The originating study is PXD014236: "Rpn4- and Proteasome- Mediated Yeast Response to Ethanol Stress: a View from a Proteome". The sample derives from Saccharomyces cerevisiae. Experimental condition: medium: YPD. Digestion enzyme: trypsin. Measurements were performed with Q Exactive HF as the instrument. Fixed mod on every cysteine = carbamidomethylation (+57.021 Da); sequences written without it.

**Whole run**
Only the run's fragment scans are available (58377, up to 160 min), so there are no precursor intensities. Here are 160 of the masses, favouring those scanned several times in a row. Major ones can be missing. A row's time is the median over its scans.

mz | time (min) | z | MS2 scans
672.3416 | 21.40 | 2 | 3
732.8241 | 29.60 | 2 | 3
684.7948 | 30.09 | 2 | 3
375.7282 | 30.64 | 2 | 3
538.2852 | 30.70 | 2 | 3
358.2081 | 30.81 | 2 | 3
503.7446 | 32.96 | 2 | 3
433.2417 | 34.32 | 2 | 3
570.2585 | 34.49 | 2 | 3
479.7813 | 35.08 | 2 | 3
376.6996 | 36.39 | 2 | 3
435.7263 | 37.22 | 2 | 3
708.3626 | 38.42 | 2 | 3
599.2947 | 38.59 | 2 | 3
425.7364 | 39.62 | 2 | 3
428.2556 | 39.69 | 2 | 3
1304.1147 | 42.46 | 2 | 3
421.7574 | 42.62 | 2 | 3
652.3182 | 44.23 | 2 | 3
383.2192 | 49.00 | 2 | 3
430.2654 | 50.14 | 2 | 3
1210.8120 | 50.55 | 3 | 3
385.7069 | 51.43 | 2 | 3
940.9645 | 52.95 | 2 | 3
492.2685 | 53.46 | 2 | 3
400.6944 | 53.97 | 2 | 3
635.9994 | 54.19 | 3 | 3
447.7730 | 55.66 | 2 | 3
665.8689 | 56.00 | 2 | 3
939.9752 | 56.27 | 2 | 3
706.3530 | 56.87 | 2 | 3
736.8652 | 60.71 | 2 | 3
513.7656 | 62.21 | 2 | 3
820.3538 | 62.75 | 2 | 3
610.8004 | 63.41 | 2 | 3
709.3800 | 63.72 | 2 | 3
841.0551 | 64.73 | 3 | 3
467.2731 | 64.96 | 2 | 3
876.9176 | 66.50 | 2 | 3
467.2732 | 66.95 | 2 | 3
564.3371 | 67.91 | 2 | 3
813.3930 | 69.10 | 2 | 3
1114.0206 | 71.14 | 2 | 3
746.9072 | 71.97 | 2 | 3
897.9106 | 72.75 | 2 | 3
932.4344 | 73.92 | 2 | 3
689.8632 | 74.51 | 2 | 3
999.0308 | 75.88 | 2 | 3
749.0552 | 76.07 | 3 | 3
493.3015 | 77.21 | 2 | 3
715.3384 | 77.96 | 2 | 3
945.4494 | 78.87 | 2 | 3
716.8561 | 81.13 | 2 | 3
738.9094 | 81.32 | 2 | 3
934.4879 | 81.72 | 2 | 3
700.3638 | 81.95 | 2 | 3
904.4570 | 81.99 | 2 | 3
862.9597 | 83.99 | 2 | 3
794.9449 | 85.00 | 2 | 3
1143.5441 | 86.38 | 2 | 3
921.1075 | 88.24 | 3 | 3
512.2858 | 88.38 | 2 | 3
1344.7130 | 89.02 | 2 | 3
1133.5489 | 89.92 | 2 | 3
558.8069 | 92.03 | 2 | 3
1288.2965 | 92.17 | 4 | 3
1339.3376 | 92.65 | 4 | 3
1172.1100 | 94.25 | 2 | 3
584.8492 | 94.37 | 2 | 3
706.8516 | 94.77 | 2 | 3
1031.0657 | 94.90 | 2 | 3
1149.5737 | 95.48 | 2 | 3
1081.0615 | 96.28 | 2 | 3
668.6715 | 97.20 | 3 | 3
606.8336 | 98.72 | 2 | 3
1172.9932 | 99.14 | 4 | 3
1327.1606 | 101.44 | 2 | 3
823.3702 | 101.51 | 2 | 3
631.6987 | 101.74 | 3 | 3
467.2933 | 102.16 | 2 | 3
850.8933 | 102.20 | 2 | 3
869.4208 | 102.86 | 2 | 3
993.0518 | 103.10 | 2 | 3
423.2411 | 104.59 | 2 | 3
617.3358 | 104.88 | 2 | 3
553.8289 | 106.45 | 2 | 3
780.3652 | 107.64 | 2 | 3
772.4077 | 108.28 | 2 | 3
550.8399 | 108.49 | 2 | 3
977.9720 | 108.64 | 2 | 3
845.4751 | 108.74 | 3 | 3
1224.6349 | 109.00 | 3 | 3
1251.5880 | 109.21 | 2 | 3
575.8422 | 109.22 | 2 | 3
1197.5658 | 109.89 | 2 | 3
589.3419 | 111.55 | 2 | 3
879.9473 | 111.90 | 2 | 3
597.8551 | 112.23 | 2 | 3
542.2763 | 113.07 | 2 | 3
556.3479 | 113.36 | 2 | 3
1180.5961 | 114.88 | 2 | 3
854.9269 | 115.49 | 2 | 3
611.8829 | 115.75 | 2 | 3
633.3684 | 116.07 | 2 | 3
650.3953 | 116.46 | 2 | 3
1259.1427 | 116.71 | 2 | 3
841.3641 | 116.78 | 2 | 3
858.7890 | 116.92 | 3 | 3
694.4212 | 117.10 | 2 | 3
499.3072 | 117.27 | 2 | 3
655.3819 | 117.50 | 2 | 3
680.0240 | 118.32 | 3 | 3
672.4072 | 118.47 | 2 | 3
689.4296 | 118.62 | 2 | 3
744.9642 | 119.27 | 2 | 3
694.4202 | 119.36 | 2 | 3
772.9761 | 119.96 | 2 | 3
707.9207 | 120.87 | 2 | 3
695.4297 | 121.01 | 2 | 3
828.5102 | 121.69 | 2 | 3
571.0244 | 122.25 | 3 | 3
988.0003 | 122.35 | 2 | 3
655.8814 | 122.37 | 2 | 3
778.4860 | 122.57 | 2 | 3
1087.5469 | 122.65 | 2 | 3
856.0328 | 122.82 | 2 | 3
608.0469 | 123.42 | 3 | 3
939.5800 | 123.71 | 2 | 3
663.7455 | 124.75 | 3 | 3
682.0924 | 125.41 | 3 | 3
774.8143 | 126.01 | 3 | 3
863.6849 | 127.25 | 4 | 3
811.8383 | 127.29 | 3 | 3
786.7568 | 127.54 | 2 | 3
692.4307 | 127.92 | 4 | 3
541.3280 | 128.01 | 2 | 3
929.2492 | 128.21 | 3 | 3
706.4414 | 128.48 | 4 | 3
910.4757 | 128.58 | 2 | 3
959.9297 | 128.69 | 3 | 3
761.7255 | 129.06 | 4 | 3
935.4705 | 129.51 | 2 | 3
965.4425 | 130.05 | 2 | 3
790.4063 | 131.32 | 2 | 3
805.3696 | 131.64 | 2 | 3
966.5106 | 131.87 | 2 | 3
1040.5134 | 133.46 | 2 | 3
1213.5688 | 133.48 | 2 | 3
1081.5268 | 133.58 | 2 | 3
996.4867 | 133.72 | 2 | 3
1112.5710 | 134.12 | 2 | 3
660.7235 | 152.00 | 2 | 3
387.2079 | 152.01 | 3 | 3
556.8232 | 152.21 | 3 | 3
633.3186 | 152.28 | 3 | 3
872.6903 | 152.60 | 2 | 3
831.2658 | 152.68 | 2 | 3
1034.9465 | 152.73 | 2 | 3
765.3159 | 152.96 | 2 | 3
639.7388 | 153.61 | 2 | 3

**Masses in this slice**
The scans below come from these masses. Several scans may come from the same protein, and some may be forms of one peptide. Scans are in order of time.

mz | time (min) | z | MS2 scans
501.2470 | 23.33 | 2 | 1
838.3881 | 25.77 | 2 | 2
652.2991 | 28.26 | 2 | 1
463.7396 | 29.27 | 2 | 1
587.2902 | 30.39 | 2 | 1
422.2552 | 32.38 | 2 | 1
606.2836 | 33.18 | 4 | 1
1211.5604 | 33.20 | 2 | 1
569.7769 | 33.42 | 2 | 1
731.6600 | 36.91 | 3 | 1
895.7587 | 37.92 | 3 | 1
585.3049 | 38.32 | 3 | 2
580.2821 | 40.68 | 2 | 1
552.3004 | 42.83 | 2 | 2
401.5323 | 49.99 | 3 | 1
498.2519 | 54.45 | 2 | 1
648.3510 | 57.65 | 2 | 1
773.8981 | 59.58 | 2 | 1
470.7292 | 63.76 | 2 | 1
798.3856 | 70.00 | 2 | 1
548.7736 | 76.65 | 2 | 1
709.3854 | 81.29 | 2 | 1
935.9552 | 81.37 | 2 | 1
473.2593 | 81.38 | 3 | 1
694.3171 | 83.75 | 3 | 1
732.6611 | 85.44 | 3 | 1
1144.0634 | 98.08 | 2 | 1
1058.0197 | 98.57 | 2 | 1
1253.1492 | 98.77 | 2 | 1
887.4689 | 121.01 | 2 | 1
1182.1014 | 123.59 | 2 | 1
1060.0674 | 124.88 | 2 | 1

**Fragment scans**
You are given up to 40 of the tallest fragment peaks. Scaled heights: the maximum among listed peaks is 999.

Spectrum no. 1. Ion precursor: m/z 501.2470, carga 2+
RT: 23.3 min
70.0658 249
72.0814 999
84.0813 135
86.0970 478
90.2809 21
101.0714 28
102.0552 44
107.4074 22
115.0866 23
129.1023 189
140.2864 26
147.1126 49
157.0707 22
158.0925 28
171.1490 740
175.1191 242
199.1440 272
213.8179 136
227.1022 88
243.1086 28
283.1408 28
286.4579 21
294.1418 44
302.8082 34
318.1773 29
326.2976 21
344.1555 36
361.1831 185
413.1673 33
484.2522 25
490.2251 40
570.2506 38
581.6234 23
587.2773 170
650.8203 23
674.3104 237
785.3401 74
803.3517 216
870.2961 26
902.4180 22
Annotated peaks:
  175.1191 y1 +R
  361.1831 y3 +GE
  490.2251 y4 +E
  587.2773 y5 +P
  294.1418 y5++
  674.3104 y6 +S
  803.3517 y7 +E
  902.4180 y8 +V
  199.1440 b2 +VV
  158.0925 y1-NH3
  344.1555 y3-NH3
  570.2506 y5-NH3
  785.3401 y7-H2O
  171.1490 a2
  227.1022 int(PE)
  413.1673 int(PEGE)
  70.0658 imm(P)
  72.0814 imm(V)
  102.0552 imm(E)
Peptide matches:
1. VVESPEGER [99%]
From: Plasma membrane ATPase 1 (PMA1, P05030) (or a close relative)

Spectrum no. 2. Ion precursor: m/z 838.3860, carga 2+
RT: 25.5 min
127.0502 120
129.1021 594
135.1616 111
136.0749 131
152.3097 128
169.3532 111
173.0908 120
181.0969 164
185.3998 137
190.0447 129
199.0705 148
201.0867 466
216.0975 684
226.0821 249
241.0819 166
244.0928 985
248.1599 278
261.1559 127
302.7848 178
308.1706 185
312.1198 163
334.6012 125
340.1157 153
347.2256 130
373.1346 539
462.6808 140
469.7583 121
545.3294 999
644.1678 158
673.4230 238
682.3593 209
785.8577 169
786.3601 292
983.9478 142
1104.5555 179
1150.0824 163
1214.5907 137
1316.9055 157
Annotated peaks:
  248.1599 y2 +TK
  347.2256 y3 +V
  545.3294 y5 +PT
  673.4230 y6 +K
  244.0928 b2 +NE
  373.1346 b3 +E
  129.1021 y1-H2O
  1214.5907 y11-H2O
  226.0821 b2-H2O
  216.0975 a2
  173.0908 int(EA-CO)
  201.0867 int(EA)
Peptide matches:
1. NEEAEAEDDKPTVTK [90%]
From: Nucleolar protein 12 (NOP12, Q08208)

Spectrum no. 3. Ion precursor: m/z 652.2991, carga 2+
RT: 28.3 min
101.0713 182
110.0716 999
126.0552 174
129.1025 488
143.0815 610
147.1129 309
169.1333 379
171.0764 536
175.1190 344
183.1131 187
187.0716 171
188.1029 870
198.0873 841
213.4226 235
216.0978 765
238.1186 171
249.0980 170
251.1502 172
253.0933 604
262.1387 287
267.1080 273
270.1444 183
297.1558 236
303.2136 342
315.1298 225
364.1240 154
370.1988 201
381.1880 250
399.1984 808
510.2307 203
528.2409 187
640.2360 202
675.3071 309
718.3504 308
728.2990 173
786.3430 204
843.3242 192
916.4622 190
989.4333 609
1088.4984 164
Annotated peaks:
  147.1129 y1 +K
  262.1387 y2 +D
  399.1984 y3 +H
  528.2409 y4 +E
  675.3071 y5 +F
  989.4333 y8 +GEQ
  1088.4984 y9 +V
  216.0978 b2 +NT
  129.1025 y1-H2O
  381.1880 y3-H2O
  510.2307 y4-H2O
  786.3430 y6-NH3
  198.0873 b2-H2O
  297.1558 b3-H2O
  188.1029 a2
  187.0716 int(GE)
  249.0980 int(EH-H2O)
  253.0933 int(HD)
  267.1080 int(EH)
  315.1298 int(GEQ)
  101.0713 imm(Q)
  110.0716 imm(H)
Peptide matches:
1. NTVGEQFEHDK [99%]
From: Eukaryotic initiation factor 4F subunit p130 (TIF4632, P39936)

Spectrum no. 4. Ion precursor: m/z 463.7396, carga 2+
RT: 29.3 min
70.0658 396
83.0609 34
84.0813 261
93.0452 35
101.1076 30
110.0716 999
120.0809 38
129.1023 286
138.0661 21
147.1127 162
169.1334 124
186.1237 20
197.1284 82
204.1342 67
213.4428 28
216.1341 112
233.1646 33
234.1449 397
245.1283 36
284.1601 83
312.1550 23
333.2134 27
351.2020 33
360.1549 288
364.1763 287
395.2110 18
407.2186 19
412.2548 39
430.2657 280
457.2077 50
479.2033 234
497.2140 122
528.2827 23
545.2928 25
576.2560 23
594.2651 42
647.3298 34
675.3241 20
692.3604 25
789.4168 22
Annotated peaks:
  147.1127 y1 +K
  234.1449 y2 +S
  333.2134 y3 +V
  430.2657 y4 +P
  545.2928 y5 +D
  692.3604 y6 +F
  789.4168 y7 +P
  395.2110 y7++
  497.2140 b4
  594.2651 b5 +P
  129.1023 y1-H2O
  216.1341 y2-H2O
  412.2548 y4-H2O
  364.1763 b3-H2O
  479.2033 b4-H2O
  576.2560 b5-H2O
  675.3241 b6-H2O
  169.1334 int(PV-CO)
  197.1284 int(PV)
  245.1283 int(PF)
  284.1601 int(PVS)
  312.1550 int(DPV)
  360.1549 int(PFD)
  457.2077 int(PFDP)
  70.0658 imm(P)
  84.0813 imm(K-NH3)
  101.1076 imm(K)
  110.0716 imm(H)
  120.0809 imm(F)
Peptide matches:
1. HPFDPVSK [99%]
From: Plasma membrane ATPase 1 (PMA1, P05030) (or a close relative)

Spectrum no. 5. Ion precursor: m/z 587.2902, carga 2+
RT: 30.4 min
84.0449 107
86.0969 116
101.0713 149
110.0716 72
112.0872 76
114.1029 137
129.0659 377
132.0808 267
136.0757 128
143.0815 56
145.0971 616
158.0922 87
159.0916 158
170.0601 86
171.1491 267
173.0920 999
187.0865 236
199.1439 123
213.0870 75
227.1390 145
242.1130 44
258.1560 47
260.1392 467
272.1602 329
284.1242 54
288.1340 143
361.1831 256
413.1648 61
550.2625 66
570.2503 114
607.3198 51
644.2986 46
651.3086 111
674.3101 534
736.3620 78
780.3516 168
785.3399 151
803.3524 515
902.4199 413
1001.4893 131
Relative to scan 1, the neutral mass is about 172.09 Da heavier. The peaks in common include scan 1's y3, y6, y7 and y8.
Annotated peaks:
  361.1831 y3 +GER
  674.3101 y6 +SPE
  803.3524 y7 +E
  902.4199 y8 +V
  1001.4893 y9 +V
  173.0920 b2 +TA
  272.1602 b3 +V
  158.0922 y1-NH3
  570.2503 y5-NH3
  785.3399 y7-H2O
  145.0971 a2
  171.1491 int(VV-CO)
  199.1439 int(VV)
  284.1242 int(PEG)
  413.1648 int(PEGE)
  84.0449 imm(E-H2O)
  112.0872 imm(R-NH3)
Peptide matches:
1. TAVVESPEGER [99%]
From: Plasma membrane ATPase 1 (PMA1, P05030) (or a close relative)

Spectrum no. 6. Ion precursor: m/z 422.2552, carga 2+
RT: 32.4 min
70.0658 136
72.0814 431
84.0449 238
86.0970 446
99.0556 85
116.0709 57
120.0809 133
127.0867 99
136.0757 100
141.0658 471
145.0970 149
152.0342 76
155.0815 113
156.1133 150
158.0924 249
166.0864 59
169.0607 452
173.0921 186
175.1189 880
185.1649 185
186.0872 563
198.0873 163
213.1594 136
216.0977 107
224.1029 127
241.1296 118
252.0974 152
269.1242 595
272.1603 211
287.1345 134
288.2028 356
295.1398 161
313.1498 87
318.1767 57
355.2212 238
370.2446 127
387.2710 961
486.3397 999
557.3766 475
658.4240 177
Annotated peaks:
  175.1189 y1 +R
  288.2028 y2 +I
  387.2710 y3 +V
  486.3397 y4 +V
  557.3766 y5 +A
  658.4240 y6 +T
  186.0872 b2 +AN
  287.1345 b3 +T
  370.2446 y3-NH3
  169.0607 b2-NH3
  269.1242 b3-H2O
  158.0924 a2
  145.0970 int(TA-CO)
  155.0815 int(TA-H2O)
  173.0921 int(TA)
  185.1649 int(VI-CO)
  198.0873 int(NT-H2O)
  213.1594 int(VI)
  216.0977 int(NT)
  272.1603 int(TAV)
  72.0814 imm(V)
  86.0970 imm(L/I)
Peptide matches:
1. ANTAVVIR [99%]
From: Plasma membrane ATPase 1 (PMA1, P05030)

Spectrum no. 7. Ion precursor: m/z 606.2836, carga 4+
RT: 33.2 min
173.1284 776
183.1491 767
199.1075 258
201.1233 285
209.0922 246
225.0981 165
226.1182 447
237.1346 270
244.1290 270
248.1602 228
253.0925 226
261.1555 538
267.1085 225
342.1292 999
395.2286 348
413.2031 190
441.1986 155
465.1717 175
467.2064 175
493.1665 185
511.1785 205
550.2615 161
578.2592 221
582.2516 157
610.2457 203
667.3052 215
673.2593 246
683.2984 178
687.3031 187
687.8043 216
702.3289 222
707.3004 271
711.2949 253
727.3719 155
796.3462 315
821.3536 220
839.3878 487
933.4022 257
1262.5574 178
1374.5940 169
Annotated peaks:
  261.1555 y2 +NK
  667.3052 y5 +NYE
  796.3462 y6 +E
  933.4022 y7 +H
  467.2064 y7++
  687.3031 y11++
  702.3289 b6
  839.3878 b7 +H
  244.1290 y2-NH3
  342.1292 int(PED)
  441.1986 int(PEDV)
  511.1785 int(EEDH)
  578.2592 int(PEDVH)
  707.3004 int(PEDVHE)
  687.8043 y11++ 13C
Peptide matches:
1. KTVEEDHPIPEDVHENYENK [90%]
From: Plasma membrane ATPase 1 (PMA1, P05030) (or a close relative)

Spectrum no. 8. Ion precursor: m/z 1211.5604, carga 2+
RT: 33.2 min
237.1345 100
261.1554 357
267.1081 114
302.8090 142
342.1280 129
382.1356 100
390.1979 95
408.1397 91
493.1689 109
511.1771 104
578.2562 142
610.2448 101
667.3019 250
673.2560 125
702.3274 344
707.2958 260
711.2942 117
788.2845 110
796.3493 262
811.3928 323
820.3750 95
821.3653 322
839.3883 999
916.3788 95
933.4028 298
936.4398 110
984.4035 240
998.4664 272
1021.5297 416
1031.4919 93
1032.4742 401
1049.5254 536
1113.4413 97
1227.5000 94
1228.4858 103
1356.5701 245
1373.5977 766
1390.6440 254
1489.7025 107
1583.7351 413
Same neutral mass as scan 7, in a different charge state and at about the same time. Shared peaks include that scan's b6, b7, y2, y5, y6 and y7.
Annotated peaks:
  261.1554 y2 +NK
  390.1979 y3 +E
  667.3019 y5 +NY
  796.3493 y6 +E
  933.4028 y7 +H
  1032.4742 y8 +V
  1373.5977 y11 +PED
  1583.7351 y13 +PI
  702.3274 b6
  839.3883 b7 +H
  936.4398 b8 +P
  1049.5254 b9 +I
  1390.6440 b12 +PED
  1489.7025 b13 +V
  916.3788 y7-NH3
  1356.5701 y11-NH3
  811.3928 a7
  1021.5297 a9
  237.1345 int(VH)
  267.1081 int(HE)
  342.1280 int(PED)
  382.1356 int(EDH)
  511.1771 int(EEDH)
  578.2562 int(PEDVH)
  707.2958 int(PEDVHE)
Peptide matches:
1. KTVEEDHPIPEDVHENYENK [99%]
From: Plasma membrane ATPase 1 (PMA1, P05030) (or a close relative)

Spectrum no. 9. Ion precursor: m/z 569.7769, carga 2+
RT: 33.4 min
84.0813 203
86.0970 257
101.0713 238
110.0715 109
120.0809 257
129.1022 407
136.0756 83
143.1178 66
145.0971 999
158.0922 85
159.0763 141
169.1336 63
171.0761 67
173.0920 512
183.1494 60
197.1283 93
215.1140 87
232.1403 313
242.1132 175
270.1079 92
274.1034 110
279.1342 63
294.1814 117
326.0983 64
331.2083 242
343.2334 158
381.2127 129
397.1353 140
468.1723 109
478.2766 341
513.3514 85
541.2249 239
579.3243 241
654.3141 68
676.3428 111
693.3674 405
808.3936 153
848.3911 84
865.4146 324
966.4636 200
Annotated peaks:
  232.1403 y2 +GR
  331.2083 y3 +V
  478.2766 y4 +F
  579.3243 y5 +T
  693.3674 y6 +N
  808.3936 y7 +D
  865.4146 y8 +G
  966.4636 y9 +T
  173.0920 b2 +TA
  158.0922 y1-NH3
  215.1140 y2-NH3
  676.3428 y6-NH3
  848.3911 y8-NH3
  145.0971 a2
  159.0763 int(TG)
  274.1034 int(TGD)
  120.0809 imm(F)
Peptide matches:
1. TATGDNTFVGR [99%]
From: Plasma membrane ATPase 1 (PMA1, P05030) (or a close relative)

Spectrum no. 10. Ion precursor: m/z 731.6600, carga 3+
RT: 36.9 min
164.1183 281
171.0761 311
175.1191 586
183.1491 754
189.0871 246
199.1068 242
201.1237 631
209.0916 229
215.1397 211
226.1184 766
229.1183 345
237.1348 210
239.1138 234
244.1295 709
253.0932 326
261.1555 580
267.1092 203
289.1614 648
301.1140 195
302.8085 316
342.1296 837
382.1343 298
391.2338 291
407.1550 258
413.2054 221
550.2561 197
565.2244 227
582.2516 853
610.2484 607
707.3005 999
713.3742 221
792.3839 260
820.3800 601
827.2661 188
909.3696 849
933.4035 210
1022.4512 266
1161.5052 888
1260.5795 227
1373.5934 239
Compared with scan 7, this peptide measures about 229.15 Da lighter. Recurring here: scan 7's y2 and y7. Moved by the same mass: scan 7's b7 to 610.2484 (b5 here).
Annotated peaks:
  261.1555 y2 +NK
  933.4035 y7
  1373.5934 y11
  229.1183 b2 +VE
  610.2484 b5 +EDH
  707.3005 b6 +P
  820.3800 b7 +I
  1161.5052 b10 +PED
  1260.5795 b11 +V
  244.1295 y2-NH3
  201.1237 a2
  582.2516 a5
  792.3839 a7
  342.1296 int(PED)
  382.1343 int(EDH)
  407.1550 int(ENY)
Peptide matches:
1. VEEDHPIPEDVHENYENK [90%]
From: Plasma membrane ATPase 1 (PMA1, P05030) (or a close relative)

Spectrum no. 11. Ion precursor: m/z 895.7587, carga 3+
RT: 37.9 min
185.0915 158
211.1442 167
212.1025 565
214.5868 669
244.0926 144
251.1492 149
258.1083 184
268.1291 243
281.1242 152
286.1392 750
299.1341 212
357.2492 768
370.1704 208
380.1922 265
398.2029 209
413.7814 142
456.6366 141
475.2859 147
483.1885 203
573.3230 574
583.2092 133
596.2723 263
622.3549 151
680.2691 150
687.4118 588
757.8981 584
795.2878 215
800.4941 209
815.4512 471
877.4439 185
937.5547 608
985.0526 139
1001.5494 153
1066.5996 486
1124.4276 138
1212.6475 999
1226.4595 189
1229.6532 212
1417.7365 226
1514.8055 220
Annotated peaks:
  357.2492 y3 +PIK
  573.3230 y5 +SE
  815.4512 y7 +IE
  1001.5494 y9 +SV
  1212.6475 y11 +PN
  258.1083 b2 +QE
  680.2691 b6-NH3
  795.2878 b7-NH3
  1124.4276 b10-H2O
  1226.4595 b11-NH3
  281.1242 int(PNS-H2O)
  299.1341 int(PNS)
  398.2029 int(PNSV)
Peptide matches:
1. QETSNHDNTDTTKPNSVIESEPIK at M+1 [90%]
From: Eukaryotic initiation factor 4F subunit p130 (TIF4632, P39936)

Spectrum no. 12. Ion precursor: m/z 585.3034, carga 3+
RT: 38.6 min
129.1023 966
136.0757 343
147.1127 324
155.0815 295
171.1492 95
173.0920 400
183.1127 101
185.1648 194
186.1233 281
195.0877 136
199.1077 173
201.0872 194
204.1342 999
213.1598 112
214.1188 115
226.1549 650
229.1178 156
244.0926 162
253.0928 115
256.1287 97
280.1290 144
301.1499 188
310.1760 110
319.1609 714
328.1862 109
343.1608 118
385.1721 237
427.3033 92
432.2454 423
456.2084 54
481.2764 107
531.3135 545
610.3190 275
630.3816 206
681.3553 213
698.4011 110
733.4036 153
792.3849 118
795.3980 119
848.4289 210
Annotated peaks:
  147.1127 y1 +K
  204.1342 y2 +G
  319.1609 y3 +D
  432.2454 y4 +I
  531.3135 y5 +V
  630.3816 y6 +V
  201.0872 b2 +EA
  681.3553 b7
  129.1023 y1-H2O
  186.1233 y2-H2O
  301.1499 y3-H2O
  280.1290 b3-H2O
  792.3849 b8-H2O
  795.3980 b16-H2O++
  173.0920 a2
  185.1648 int(VI-CO)
  199.1077 int(PT)
  213.1598 int(VI)
  226.1549 int(PK)
  229.1178 int(EV)
  244.0926 int(NE)
  256.1287 int(PTG)
  310.1760 int(EVV-H2O)
  328.1862 int(EVV)
  343.1608 int(NEV)
  385.1721 int(PTGE)
  456.2084 int(PTGEA)
  481.2764 int(PKPTG)
  610.3190 int(PKPTGE)
Peptide matches:
1. EAPKPTGEANEVVIDGK [99%]
From: Eukaryotic initiation factor 4F subunit p130 (TIF4632, P39936)

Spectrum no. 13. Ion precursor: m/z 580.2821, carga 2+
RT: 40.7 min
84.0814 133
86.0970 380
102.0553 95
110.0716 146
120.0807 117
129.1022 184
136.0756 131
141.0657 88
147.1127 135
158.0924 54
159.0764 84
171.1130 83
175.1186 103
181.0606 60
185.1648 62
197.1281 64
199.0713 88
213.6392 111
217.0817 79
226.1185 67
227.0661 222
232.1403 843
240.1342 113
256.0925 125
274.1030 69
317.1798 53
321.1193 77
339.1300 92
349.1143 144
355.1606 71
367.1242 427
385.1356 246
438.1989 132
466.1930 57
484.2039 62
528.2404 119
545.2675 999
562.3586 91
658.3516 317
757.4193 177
Annotated peaks:
  175.1186 y1 +R
  232.1403 y2 +G
  545.2675 y5 +PTD
  658.3516 y6 +I
  757.4193 y7 +V
  158.0924 y1-NH3
  528.2404 y5-NH3
  227.0661 b2-H2O
  385.1356 b4-H2O
  484.2039 b5-H2O
  102.0553 a1
  217.0817 a2
  274.1030 a3
  141.0657 int(GT-H2O)
  159.0764 int(GT)
  86.0970 imm(L/I)
Peptide matches:
1. EDGTVIPTDGR [99%]
From: Plasma membrane ATPase 1 (PMA1, P05030)

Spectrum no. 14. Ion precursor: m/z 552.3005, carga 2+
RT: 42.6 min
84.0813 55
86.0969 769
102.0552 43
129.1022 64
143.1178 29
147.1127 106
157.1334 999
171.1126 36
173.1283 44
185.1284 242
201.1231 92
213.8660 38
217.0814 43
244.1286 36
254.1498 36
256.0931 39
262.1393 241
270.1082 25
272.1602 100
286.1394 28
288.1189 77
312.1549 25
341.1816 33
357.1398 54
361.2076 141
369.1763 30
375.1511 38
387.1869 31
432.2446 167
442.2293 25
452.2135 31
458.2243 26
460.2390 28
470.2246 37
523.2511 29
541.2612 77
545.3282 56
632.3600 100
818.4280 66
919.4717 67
Annotated peaks:
  147.1127 y1 +K
  262.1393 y2 +D
  361.2076 y3 +V
  432.2446 y4 +A
  545.3282 y5 +L
  632.3600 y6 +S
  818.4280 y8 +GE
  919.4717 y9 +T
  460.2390 y9++
  185.1284 b2 +AI
  129.1022 y1-H2O
  244.1286 y2-H2O
  541.2612 b6-H2O
  157.1334 a2
  143.1178 int(AV-CO)
  171.1126 int(AV)
  173.1283 int(SL-CO)
  201.1231 int(SL)
  217.0814 int(ES)
  254.1498 int(ITG-H2O)
  270.1082 int(TGE-H2O)
  272.1602 int(ITG)
  286.1394 int(AVD)
  288.1189 int(TGE)
  375.1511 int(TGES)
  387.1869 int(GESL)
  84.0813 imm(K-NH3)
  86.0969 imm(L/I)
  102.0552 imm(E)
Peptide matches:
1. AITGESLAVDK [99%]
From: Plasma membrane ATPase 1 (PMA1, P05030)

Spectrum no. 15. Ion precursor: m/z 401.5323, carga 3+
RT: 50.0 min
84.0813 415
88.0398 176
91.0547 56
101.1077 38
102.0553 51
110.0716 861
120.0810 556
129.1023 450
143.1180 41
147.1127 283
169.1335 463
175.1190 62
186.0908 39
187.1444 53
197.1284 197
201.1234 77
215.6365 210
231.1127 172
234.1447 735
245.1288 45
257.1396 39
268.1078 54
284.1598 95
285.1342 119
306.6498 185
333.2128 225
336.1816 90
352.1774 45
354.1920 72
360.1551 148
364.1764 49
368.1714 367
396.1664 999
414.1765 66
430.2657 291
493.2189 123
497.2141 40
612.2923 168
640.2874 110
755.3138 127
Compared with scan 4, this peptide measures about 276.11 Da heavier. Recurring here: that scan's y1, y2, y3 and y4.
Annotated peaks:
  147.1127 y1 +K
  234.1447 y2 +S
  333.2128 y3 +V
  430.2657 y4 +P
  215.6365 y4++
  414.1765 b3 +EFH
  129.1023 y1-H2O
  396.1664 b3-H2O
  493.2189 b4-H2O
  640.2874 b5-H2O
  755.3138 b6-H2O
  102.0553 a1
  169.1335 int(PV-CO)
  197.1284 int(PV)
  245.1288 int(PF)
  257.1396 int(FH-CO)
  284.1598 int(PVS)
  285.1342 int(FH)
  360.1551 int(PFD)
  497.2141 int(HPFD)
  84.0813 imm(K-NH3)
  88.0398 imm(D)
  101.1077 imm(K)
  110.0716 imm(H)
  120.0810 imm(F)
Peptide matches:
1. EFHPFDPVSK [99%]
From: Plasma membrane ATPase 1 (PMA1, P05030) (or a close relative)

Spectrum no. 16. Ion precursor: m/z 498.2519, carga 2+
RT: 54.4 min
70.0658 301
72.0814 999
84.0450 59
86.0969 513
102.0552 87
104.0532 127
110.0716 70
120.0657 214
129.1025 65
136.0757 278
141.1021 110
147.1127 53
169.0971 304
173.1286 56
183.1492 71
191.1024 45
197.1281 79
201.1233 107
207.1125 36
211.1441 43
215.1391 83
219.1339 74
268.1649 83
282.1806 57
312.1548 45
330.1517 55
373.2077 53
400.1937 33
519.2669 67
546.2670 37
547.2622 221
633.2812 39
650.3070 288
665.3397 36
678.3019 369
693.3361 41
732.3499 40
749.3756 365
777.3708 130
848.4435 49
Annotated peaks:
  120.0657 y1 +T
  219.1339 y2 +V
  400.1937 b4
  547.2622 b5 +F
  678.3019 b6 +M
  777.3708 b7 +V
  102.0552 y1-H2O
  201.1233 y2-H2O
  519.2669 a5
  650.3070 a6
  749.3756 a7
  72.0814 imm(V)
  84.0450 imm(E-H2O)
  104.0532 imm(M)
Peptide matches:
1. RGEGFMVVT [99%]
From: Plasma membrane ATPase 1 (PMA1, P05030)

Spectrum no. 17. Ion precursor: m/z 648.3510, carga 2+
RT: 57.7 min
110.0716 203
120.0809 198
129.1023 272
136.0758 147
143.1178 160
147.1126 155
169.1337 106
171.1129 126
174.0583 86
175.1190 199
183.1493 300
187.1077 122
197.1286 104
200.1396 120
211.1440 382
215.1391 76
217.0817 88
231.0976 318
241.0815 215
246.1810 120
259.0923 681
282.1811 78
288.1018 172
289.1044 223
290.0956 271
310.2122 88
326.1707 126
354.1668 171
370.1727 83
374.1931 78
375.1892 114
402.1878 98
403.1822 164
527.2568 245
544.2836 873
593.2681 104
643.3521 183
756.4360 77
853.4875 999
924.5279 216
Annotated peaks:
  175.1190 y1 +R
  544.2836 y5
  643.3521 y6 +V
  756.4360 y7 +L
  853.4875 y8 +P
  924.5279 y9 +A
  259.0923 b2 +EE
  527.2568 y5-NH3
  241.0815 b2-H2O
  354.1668 b3-H2O
  231.0976 a2
  169.1337 int(VP-CO)
  183.1493 int(PL-CO)
  197.1286 int(VP)
  211.1440 int(PL)
  282.1811 int(IAP)
  310.2122 int(PLV)
  370.1727 int(PSAN)
Peptide matches:
1. EEIAPLVPSANR [99%]
From: Eukaryotic initiation factor 4F subunit p130 (TIF4632, P39936)

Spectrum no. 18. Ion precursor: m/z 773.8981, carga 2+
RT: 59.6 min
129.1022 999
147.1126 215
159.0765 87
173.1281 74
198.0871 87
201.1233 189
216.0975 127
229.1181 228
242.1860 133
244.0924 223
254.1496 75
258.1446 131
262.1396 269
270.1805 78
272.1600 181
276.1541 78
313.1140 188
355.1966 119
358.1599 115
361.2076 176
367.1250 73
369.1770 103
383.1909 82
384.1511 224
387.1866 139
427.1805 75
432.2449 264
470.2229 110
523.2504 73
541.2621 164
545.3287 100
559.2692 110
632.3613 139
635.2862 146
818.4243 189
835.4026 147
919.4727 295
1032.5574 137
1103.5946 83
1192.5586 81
Compared with scan 14, the neutral mass is about 443.20 Da heavier. Recurring here: scan 14's y1, y2, y3, y4, y5, y6, y8 and y9.
Annotated peaks:
  147.1126 y1 +K
  262.1396 y2 +D
  361.2076 y3 +V
  432.2449 y4 +A
  545.3287 y5 +L
  632.3613 y6 +S
  818.4243 y8 +GE
  919.4727 y9 +T
  1032.5574 y10 +I
  1103.5946 y11 +A
  229.1181 b2 +ID
  129.1022 y1-H2O
  427.1805 b4-NH3
  201.1233 a2
  254.1496 int(SAI-H2O)
  272.1600 int(SAI)
  387.1866 int(GESL)
Peptide matches:
1. IDQSAITGESLAVDK [99%]
From: Plasma membrane ATPase 1 (PMA1, P05030)

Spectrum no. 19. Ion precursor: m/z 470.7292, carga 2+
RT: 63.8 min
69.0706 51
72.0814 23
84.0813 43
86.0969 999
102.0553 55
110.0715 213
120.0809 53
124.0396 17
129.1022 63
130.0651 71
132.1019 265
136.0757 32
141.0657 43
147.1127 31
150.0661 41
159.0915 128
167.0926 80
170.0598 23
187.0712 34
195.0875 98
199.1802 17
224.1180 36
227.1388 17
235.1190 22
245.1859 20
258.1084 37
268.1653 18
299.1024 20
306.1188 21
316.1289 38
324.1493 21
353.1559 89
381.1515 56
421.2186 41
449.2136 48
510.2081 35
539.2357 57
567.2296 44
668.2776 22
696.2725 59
Annotated peaks:
  132.1019 y1 +L
  245.1859 y2 +I
  187.0712 b2 +GE
  381.1515 b4 +GH
  567.2296 b5 +W
  696.2725 b6 +E
  353.1559 a4
  539.2357 a5
  668.2776 a6
  167.0926 int(GH-CO)
  195.0875 int(GH)
  316.1289 int(WE)
  510.2081 int(EGHW)
  86.0969 imm(L/I)
  102.0553 imm(E)
  110.0715 imm(H)
  159.0915 imm(W)
Peptide matches:
1. GEGHWEIL [95%]
From: Plasma membrane ATPase 1 (PMA1, P05030) (or a close relative)

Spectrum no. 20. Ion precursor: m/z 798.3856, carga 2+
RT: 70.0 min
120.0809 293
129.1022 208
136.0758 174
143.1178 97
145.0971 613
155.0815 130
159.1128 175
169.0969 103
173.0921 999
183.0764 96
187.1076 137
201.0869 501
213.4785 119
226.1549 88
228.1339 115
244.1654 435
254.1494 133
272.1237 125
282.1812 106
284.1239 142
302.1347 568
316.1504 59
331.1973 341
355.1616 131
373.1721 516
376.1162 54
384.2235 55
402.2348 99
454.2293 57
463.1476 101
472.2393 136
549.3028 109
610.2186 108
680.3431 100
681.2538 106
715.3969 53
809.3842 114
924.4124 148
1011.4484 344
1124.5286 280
Annotated peaks:
  244.1654 y2 +PK
  331.1973 y3 +S
  402.2348 y4 +A
  549.3028 y5 +F
  680.3431 y6 +M
  809.3842 y7 +E
  924.4124 y8 +D
  1011.4484 y9 +S
  1124.5286 y10 +I
  173.0921 b2 +TA
  302.1347 b3 +E
  373.1721 b4 +A
  472.2393 b5 +V
  129.1022 y1-H2O
  226.1549 y2-H2O
  384.2235 y4-H2O
  155.0815 b2-H2O
  284.1239 b3-H2O
  355.1616 b4-H2O
  454.2293 b5-H2O
  145.0971 a2
  183.0764 int(AE-H2O)
  201.0869 int(AE)
  272.1237 int(AEA)
  316.1504 int(ISD)
  376.1162 int(DEM)
  463.1476 int(SDEM)
  120.0809 imm(F)
Peptide matches:
1. TAEAVISDEMFASPK [99%]
From: Asparagine synthetase [glutamine-hydrolyzing] 1 (ASN1, P49089)

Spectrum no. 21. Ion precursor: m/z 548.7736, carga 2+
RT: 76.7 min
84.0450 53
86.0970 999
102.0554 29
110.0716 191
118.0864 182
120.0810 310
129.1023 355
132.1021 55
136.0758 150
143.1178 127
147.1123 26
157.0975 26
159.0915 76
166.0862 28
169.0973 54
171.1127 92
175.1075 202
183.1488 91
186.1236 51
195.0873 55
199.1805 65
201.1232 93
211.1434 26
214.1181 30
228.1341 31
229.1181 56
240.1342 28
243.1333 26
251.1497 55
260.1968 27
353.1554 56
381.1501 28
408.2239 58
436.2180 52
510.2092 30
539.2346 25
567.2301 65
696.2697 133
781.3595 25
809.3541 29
Compared with scan 19, the neutral mass is about 156.09 Da heavier. The peaks in common include scan 19's b4, b5 and b6.
Annotated peaks:
  118.0864 y1 +V
  175.1075 y2 +G
  381.1501 b4
  567.2301 b5 +W
  696.2697 b6 +E
  809.3541 b7 +I
  157.0975 y2-H2O
  353.1554 a4
  539.2346 a5
  781.3595 a7
  143.1178 int(LG-CO)
  171.1127 int(LG)
  195.0873 int(GH)
  243.1333 int(EI)
  510.2092 int(EGHW)
  84.0450 imm(E-H2O)
  86.0970 imm(L/I)
  102.0554 imm(E)
  110.0716 imm(H)
  159.0915 imm(W)
Peptide matches:
1. GEGHWEILGV [99%]
From: Plasma membrane ATPase 1 (PMA1, P05030) (or a close relative)

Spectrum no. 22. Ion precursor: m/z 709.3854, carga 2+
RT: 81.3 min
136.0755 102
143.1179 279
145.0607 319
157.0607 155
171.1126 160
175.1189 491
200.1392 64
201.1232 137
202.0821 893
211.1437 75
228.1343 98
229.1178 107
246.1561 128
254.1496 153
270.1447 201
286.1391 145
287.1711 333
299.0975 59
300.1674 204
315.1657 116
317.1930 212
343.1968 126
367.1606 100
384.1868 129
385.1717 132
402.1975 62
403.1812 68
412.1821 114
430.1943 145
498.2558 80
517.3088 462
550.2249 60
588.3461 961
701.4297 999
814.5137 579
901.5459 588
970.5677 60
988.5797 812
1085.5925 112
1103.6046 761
Annotated peaks:
  175.1189 y1 +R
  246.1561 y2 +A
  317.1930 y3 +A
  517.3088 y5 +SI
  588.3461 y6 +A
  701.4297 y7 +I
  814.5137 y8 +L
  901.5459 y9 +S
  988.5797 y10 +S
  1103.6046 y11 +D
  145.0607 b2 +SG
  202.0821 b3 +G
  315.1657 b4 +L
  430.1943 b5 +D
  300.1674 y3-NH3
  970.5677 y10-H2O
  1085.5925 y11-H2O
  412.1821 b5-H2O
  287.1711 a4
  402.1975 a5
  143.1179 int(GL-CO)
  171.1126 int(GL)
  201.1232 int(SL)
  228.1343 int(GGL)
  229.1178 int(LD)
  286.1391 int(GLD)
  343.1968 int(ASIA)
  403.1812 int(LDSS)
Peptide matches:
1. SGGLDSSLIASIAAR [99%]
From: Asparagine synthetase [glutamine-hydrolyzing] 1 (ASN1, P49089)

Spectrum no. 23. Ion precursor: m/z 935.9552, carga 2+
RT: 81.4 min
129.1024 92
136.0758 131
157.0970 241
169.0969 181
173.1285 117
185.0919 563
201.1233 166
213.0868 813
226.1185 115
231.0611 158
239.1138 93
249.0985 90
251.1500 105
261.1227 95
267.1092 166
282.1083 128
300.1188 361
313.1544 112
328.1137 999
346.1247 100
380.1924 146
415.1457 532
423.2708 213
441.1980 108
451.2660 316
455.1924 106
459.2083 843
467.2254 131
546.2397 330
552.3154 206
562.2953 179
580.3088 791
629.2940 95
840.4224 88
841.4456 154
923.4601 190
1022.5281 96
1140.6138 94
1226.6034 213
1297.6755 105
Annotated peaks:
  459.2083 y4
  546.2397 y5 +S
  201.1233 b2 +LS
  451.2660 b4 +LH
  580.3088 b5 +E
  840.4224 b7 +PY
  1226.6034 b11
  441.1980 y4-H2O
  562.2953 b5-H2O
  923.4601 b8-H2O
  1022.5281 b9-H2O
  173.1285 a2
  423.2708 a4
  552.3154 a5
  282.1083 int(SPD-H2O)
  300.1188 int(SPD)
  328.1137 int(PDD)
  380.1924 int(LHE)
  415.1457 int(SPDD)
  467.2254 int(SLHE)
  136.0758 imm(Y)
Peptide matches:
1. LSLHEPYTVEGVSPDDL [90%]
From: Plasma membrane ATPase 1 (PMA1, P05030) (or a close relative)

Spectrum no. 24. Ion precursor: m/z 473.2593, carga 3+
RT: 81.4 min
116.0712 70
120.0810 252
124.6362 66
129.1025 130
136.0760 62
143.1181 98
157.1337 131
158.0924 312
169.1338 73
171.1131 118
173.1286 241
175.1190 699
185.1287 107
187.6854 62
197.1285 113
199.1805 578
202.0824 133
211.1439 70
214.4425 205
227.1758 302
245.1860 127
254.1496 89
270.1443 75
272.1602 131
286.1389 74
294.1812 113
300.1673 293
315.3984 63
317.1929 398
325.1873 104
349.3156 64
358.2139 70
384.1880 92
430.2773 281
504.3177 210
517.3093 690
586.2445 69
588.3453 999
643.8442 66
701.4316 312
The same neutral mass as scan 22, at another charge and at about the same time. Recurring here: scan 22's b3, y1, y3, y5, y6 and y7.
Annotated peaks:
  175.1190 y1 +R
  317.1929 y3 +AA
  430.2773 y4 +I
  517.3093 y5 +S
  588.3453 y6 +A
  701.4316 y7 +I
  202.0824 b3 +SGG
  158.0924 y1-NH3
  300.1673 y3-NH3
  586.2445 b7-H2O
  143.1181 int(GL-CO)
  157.1337 int(IA-CO)
  171.1131 int(GL)
  185.1287 int(IA)
  199.1805 int(LI-CO)
  227.1758 int(LI)
  254.1496 int(IAS-H2O)
  272.1602 int(IAS)
  286.1389 int(GLD)
Peptide matches:
1. SGGLDSSLIASIAAR [99%]
From: Asparagine synthetase [glutamine-hydrolyzing] 1 (ASN1, P49089)

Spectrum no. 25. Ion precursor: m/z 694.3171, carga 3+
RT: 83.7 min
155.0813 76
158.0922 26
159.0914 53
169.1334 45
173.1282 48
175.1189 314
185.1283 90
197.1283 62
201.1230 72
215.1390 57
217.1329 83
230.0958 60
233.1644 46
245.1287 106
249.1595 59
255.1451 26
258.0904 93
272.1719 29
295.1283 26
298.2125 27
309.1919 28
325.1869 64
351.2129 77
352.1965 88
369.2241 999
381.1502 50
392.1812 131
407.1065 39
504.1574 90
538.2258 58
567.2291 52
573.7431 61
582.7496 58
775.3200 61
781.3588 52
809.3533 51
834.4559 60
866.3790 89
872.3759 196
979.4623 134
Relative to scan 21, the neutral mass is about 984.40 Da heavier. The peaks in common include scan 21's b4, b5 and b7.
Annotated peaks:
  175.1189 y1 +R
  272.1719 y2 +P
  369.2241 y3 +P
  775.3200 y6 +CMD
  872.3759 y7 +P
  381.1502 b4
  567.2291 b5 +W
  809.3533 b7 +EI
  979.4623 b9 +LG
  158.0922 y1-NH3
  255.1451 y2-NH3
  351.2129 y3-H2O
  352.1965 y3-NH3
  781.3588 a7
  230.0958 int(PC-CO)
  258.0904 int(PC)
  407.1065 int(CMD)
  504.1574 int(PCMD)
  159.0914 imm(W)
Peptide matches:
1. GEGHWEILGVMPCMDPPR [98%]
From: Plasma membrane ATPase 1 (PMA1, P05030) (or a close relative)

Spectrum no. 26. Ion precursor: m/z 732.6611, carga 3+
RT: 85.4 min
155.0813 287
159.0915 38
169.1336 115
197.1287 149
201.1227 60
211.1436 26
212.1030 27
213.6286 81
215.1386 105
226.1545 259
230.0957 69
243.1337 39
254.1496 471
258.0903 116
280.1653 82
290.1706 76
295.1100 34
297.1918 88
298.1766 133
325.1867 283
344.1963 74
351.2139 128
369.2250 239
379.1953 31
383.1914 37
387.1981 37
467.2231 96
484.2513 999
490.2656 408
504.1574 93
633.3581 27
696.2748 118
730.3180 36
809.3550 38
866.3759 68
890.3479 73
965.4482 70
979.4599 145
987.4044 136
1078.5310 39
Compared with scan 25, the neutral mass is about 115.03 Da heavier. The peaks in common include scan 25's b7 and b9. Moved by the same mass: scan 25's y2 to 387.1981 (y3 here), y3 to 484.2513 (y4 here), y6 to 890.3479 (y7 here), y7 to 987.4044 (y8 here).
Annotated peaks:
  387.1981 y3 +PRD
  484.2513 y4 +P
  730.3180 y6 +MD
  890.3479 y7 +C
  987.4044 y8 +P
  696.2748 b6
  809.3550 b7 +I
  979.4599 b9 +LG
  1078.5310 b10 +V
  467.2231 y4-NH3
  351.2139 int(PPR)
  504.1574 int(PCMD)
  159.0915 imm(W)
Peptide matches:
1. GEGHWEILGVMPCMDPPRD [98%]
From: Plasma membrane ATPase 1 (PMA1, P05030) (or a close relative)

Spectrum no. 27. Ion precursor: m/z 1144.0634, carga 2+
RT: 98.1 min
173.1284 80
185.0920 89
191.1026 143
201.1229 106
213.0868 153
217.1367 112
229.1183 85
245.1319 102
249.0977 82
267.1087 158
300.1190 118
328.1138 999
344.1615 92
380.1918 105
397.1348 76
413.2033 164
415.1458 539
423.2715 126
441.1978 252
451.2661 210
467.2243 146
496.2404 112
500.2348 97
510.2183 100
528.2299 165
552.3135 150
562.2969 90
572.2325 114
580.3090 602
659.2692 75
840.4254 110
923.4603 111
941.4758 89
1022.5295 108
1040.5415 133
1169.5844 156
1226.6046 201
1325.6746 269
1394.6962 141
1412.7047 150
Against scan 23, this peptide measures about 416.22 Da heavier. Shared peaks include scan 23's b2, b4, b5, b7 and b11.
Annotated peaks:
  191.1026 y2 +TA
  201.1229 b2 +LS
  451.2661 b4 +LH
  580.3090 b5 +E
  840.4254 b7 +PY
  941.4758 b8 +T
  1040.5415 b9 +V
  1169.5844 b10 +E
  1226.6046 b11 +G
  1325.6746 b12 +V
  1412.7047 b13 +S
  562.2969 b5-H2O
  923.4603 b8-H2O
  1022.5295 b9-H2O
  1394.6962 b13-H2O
  173.1284 a2
  423.2715 a4
  552.3135 a5
  300.1190 int(SPD)
  328.1138 int(PDD)
  380.1918 int(LHE)
  415.1458 int(SPDD)
  441.1978 int(PDDL)
  467.2243 int(SLHE)
Peptide matches:
1. LSLHEPYTVEGVSPDDLMLTA [99%]
From: Plasma membrane ATPase 1 (PMA1, P05030) (or a close relative)

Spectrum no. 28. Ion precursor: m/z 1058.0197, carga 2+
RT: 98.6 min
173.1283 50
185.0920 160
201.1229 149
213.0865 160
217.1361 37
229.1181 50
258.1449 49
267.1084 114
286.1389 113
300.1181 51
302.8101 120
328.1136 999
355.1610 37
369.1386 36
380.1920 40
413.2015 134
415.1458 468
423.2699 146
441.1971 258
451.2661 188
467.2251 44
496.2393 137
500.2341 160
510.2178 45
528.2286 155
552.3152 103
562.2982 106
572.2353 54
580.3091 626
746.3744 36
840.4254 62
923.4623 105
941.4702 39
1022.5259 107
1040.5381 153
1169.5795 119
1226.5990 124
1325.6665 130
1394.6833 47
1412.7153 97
Compared with scan 27, this peptide measures about 172.09 Da lighter. Recurring here: that scan's b5, b7, b8, b9, b10, b11, b12 and b13.
Annotated peaks:
  201.1229 b2 +LS
  451.2661 b4 +LH
  580.3091 b5 +E
  840.4254 b7 +PY
  941.4702 b8 +T
  1040.5381 b9 +V
  1169.5795 b10 +E
  1226.5990 b11 +G
  1325.6665 b12 +V
  1412.7153 b13 +S
  562.2982 b5-H2O
  923.4623 b8-H2O
  1022.5259 b9-H2O
  1394.6833 b13-H2O
  746.3744 b14-H2O++
  173.1283 a2
  423.2699 a4
  552.3152 a5
  286.1389 int(VEG)
  300.1181 int(SPD)
  328.1136 int(PDD)
  380.1920 int(LHE)
  415.1458 int(SPDD)
  441.1971 int(PDDL)
  467.2251 int(SLHE)
  572.2353 int(PDDLM)
Peptide matches:
1. LSLHEPYTVEGVSPDDLML [99%]
From: Plasma membrane ATPase 1 (PMA1, P05030) (or a close relative)

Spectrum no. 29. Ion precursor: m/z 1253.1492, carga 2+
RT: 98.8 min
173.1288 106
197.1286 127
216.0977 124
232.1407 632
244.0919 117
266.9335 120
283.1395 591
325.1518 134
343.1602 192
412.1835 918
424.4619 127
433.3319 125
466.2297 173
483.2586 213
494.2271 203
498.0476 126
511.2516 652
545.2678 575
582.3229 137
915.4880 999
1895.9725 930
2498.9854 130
Annotated peaks:
  232.1407 y2 +GR
  545.2678 y5 +PTD
  915.4880 y9
  1895.9725 y18
  283.1395 b3 +PAN
  412.1835 b4 +E
  511.2516 b5 +V
  494.2271 b5-NH3
  483.2586 a5
  197.1286 int(VP)
  216.0977 int(NE-CO)
  244.0919 int(NE)
  325.1518 int(NEV-H2O)
  343.1602 int(NEV)
Peptide matches:
1. PANEVVPGDILQLEDGTVIPTDGR [90%]
From: Plasma membrane ATPase 1 (PMA1, P05030)

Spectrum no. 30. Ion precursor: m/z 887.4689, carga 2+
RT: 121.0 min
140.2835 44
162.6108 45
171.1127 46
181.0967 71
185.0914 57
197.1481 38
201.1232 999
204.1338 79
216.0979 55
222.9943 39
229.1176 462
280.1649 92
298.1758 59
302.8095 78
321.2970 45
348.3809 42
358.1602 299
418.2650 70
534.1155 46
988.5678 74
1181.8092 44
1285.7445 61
Annotated peaks:
  204.1338 y2 +GK
  418.2650 y4 +TL
  988.5678 y9
  1285.7445 y12 +PTV
  229.1176 b2 +DI
  358.1602 b3 +E
  201.1232 a2
  171.1127 int(LG)
  216.0979 int(SQ)
  280.1649 int(PTV-H2O)
  298.1758 int(PTV)
Peptide matches:
1. DIEMPTVSQLLETLGK [90%]
From: Eukaryotic initiation factor 4F subunit p130 (TIF4632, P39936)

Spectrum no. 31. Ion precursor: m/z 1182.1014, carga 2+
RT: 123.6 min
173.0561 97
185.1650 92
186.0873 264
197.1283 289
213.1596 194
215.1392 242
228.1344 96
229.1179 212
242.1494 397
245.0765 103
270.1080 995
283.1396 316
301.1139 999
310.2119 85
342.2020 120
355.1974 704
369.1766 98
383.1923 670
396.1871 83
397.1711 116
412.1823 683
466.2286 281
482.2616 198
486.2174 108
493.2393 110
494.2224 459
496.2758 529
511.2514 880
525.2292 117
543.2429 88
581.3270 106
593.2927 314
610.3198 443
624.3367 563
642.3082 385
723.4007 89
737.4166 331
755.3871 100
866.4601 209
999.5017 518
Annotated peaks: none made
Peptide matches: not identified

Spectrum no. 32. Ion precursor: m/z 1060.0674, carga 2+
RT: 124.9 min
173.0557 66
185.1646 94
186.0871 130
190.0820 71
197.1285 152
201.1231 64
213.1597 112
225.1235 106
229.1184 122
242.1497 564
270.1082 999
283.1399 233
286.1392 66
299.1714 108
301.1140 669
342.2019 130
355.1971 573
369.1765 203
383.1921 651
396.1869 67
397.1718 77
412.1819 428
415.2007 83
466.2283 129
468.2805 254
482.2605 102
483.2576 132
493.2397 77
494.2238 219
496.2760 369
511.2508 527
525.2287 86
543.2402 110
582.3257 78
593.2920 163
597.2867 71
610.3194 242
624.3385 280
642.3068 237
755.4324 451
Annotated peaks:
  755.4324 y7
  173.0557 b2 +DG
  301.1140 b3 +Q
  642.3068 b6 +LVE
  242.1497 y2-H2O
  396.1869 b4-H2O
  397.1718 b4-NH3
Peptide matches:
1. DGQLVEIPANEVVPGDILQL [40%]
From: Plasma membrane ATPase 1 (PMA1, P05030), if the peptide is right

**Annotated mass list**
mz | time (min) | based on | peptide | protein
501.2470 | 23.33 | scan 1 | VVESPEGER | PMA1 (or a close relative)
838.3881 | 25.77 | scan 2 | NEEAEAEDDKPTVTK | NOP12
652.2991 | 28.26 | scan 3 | NTVGEQFEHDK | TIF4632
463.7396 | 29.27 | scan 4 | HPFDPVSK | PMA1 (or a close relative)
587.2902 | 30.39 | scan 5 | TAVVESPEGER | PMA1 (or a close relative)
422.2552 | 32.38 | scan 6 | ANTAVVIR | PMA1
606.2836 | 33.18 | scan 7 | KTVEEDHPIPEDVHENYENK | PMA1 (or a close relative)
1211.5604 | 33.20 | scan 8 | KTVEEDHPIPEDVHENYENK | PMA1 (or a close relative)
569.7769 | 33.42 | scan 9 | TATGDNTFVGR | PMA1 (or a close relative)
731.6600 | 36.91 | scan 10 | VEEDHPIPEDVHENYENK | PMA1 (or a close relative)
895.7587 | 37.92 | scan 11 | QETSNHDNTDTTKPNSVIESEPIK at M+1 | TIF4632
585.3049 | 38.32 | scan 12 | EAPKPTGEANEVVIDGK | TIF4632
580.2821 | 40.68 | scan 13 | EDGTVIPTDGR | PMA1
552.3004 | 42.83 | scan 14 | AITGESLAVDK | PMA1
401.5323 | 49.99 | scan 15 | EFHPFDPVSK | PMA1 (or a close relative)
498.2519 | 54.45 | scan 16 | RGEGFMVVT | PMA1
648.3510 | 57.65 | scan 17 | EEIAPLVPSANR | TIF4632
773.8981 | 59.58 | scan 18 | IDQSAITGESLAVDK | PMA1
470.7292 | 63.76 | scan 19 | GEGHWEIL | PMA1 (or a close relative)
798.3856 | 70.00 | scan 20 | TAEAVISDEMFASPK | ASN1
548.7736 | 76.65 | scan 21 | GEGHWEILGV | PMA1 (or a close relative)
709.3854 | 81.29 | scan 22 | SGGLDSSLIASIAAR | ASN1
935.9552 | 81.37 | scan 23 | LSLHEPYTVEGVSPDDL | PMA1 (or a close relative)
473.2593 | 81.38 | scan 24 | SGGLDSSLIASIAAR | ASN1
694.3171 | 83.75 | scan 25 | GEGHWEILGVMPCMDPPR | PMA1 (or a close relative)
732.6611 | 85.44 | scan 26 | GEGHWEILGVMPCMDPPRD | PMA1 (or a close relative)
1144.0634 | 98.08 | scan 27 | LSLHEPYTVEGVSPDDLMLTA | PMA1 (or a close relative)
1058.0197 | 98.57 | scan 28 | LSLHEPYTVEGVSPDDLML | PMA1 (or a close relative)
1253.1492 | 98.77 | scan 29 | PANEVVPGDILQLEDGTVIPTDGR | PMA1
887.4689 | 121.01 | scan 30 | DIEMPTVSQLLETLGK | TIF4632
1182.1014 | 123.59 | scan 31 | no label | -
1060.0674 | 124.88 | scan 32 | DGQLVEIPANEVVPGDILQL (only a guess) | PMA1, if the peptide is right

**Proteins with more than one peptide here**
- Scans 1, 4, 5, 6, 7, 8, 9, 10, 13, 14, 15, 16, 18, 19, 21, 23, 25, 26, 27, 28 and 29: 20 peptides of Plasma membrane ATPase 1 (PMA1, P05030). These scans cover residues 177-184, 192-215, 225-239, 253-271, 388-408, 447-456, 459-469, 482-501 and 520-538 of its 918 residues. 14 of the peptides could also come from a close relative. Scan 32 may belong here too.
- Scans 3, 11, 12, 17 and 30: 5 peptides of Eukaryotic initiation factor 4F subunit p130 (TIF4632, P39936). These scans cover residues 254-294, 376-391, 527-538 and 752-762 of its 914 residues.
- Scans 20, 22 and 24: 2 peptides of Asparagine synthetase [glutamine-hydrolyzing] 1 (ASN1, P49089). These scans cover residues 235-249 and 497-511 of its 572 residues.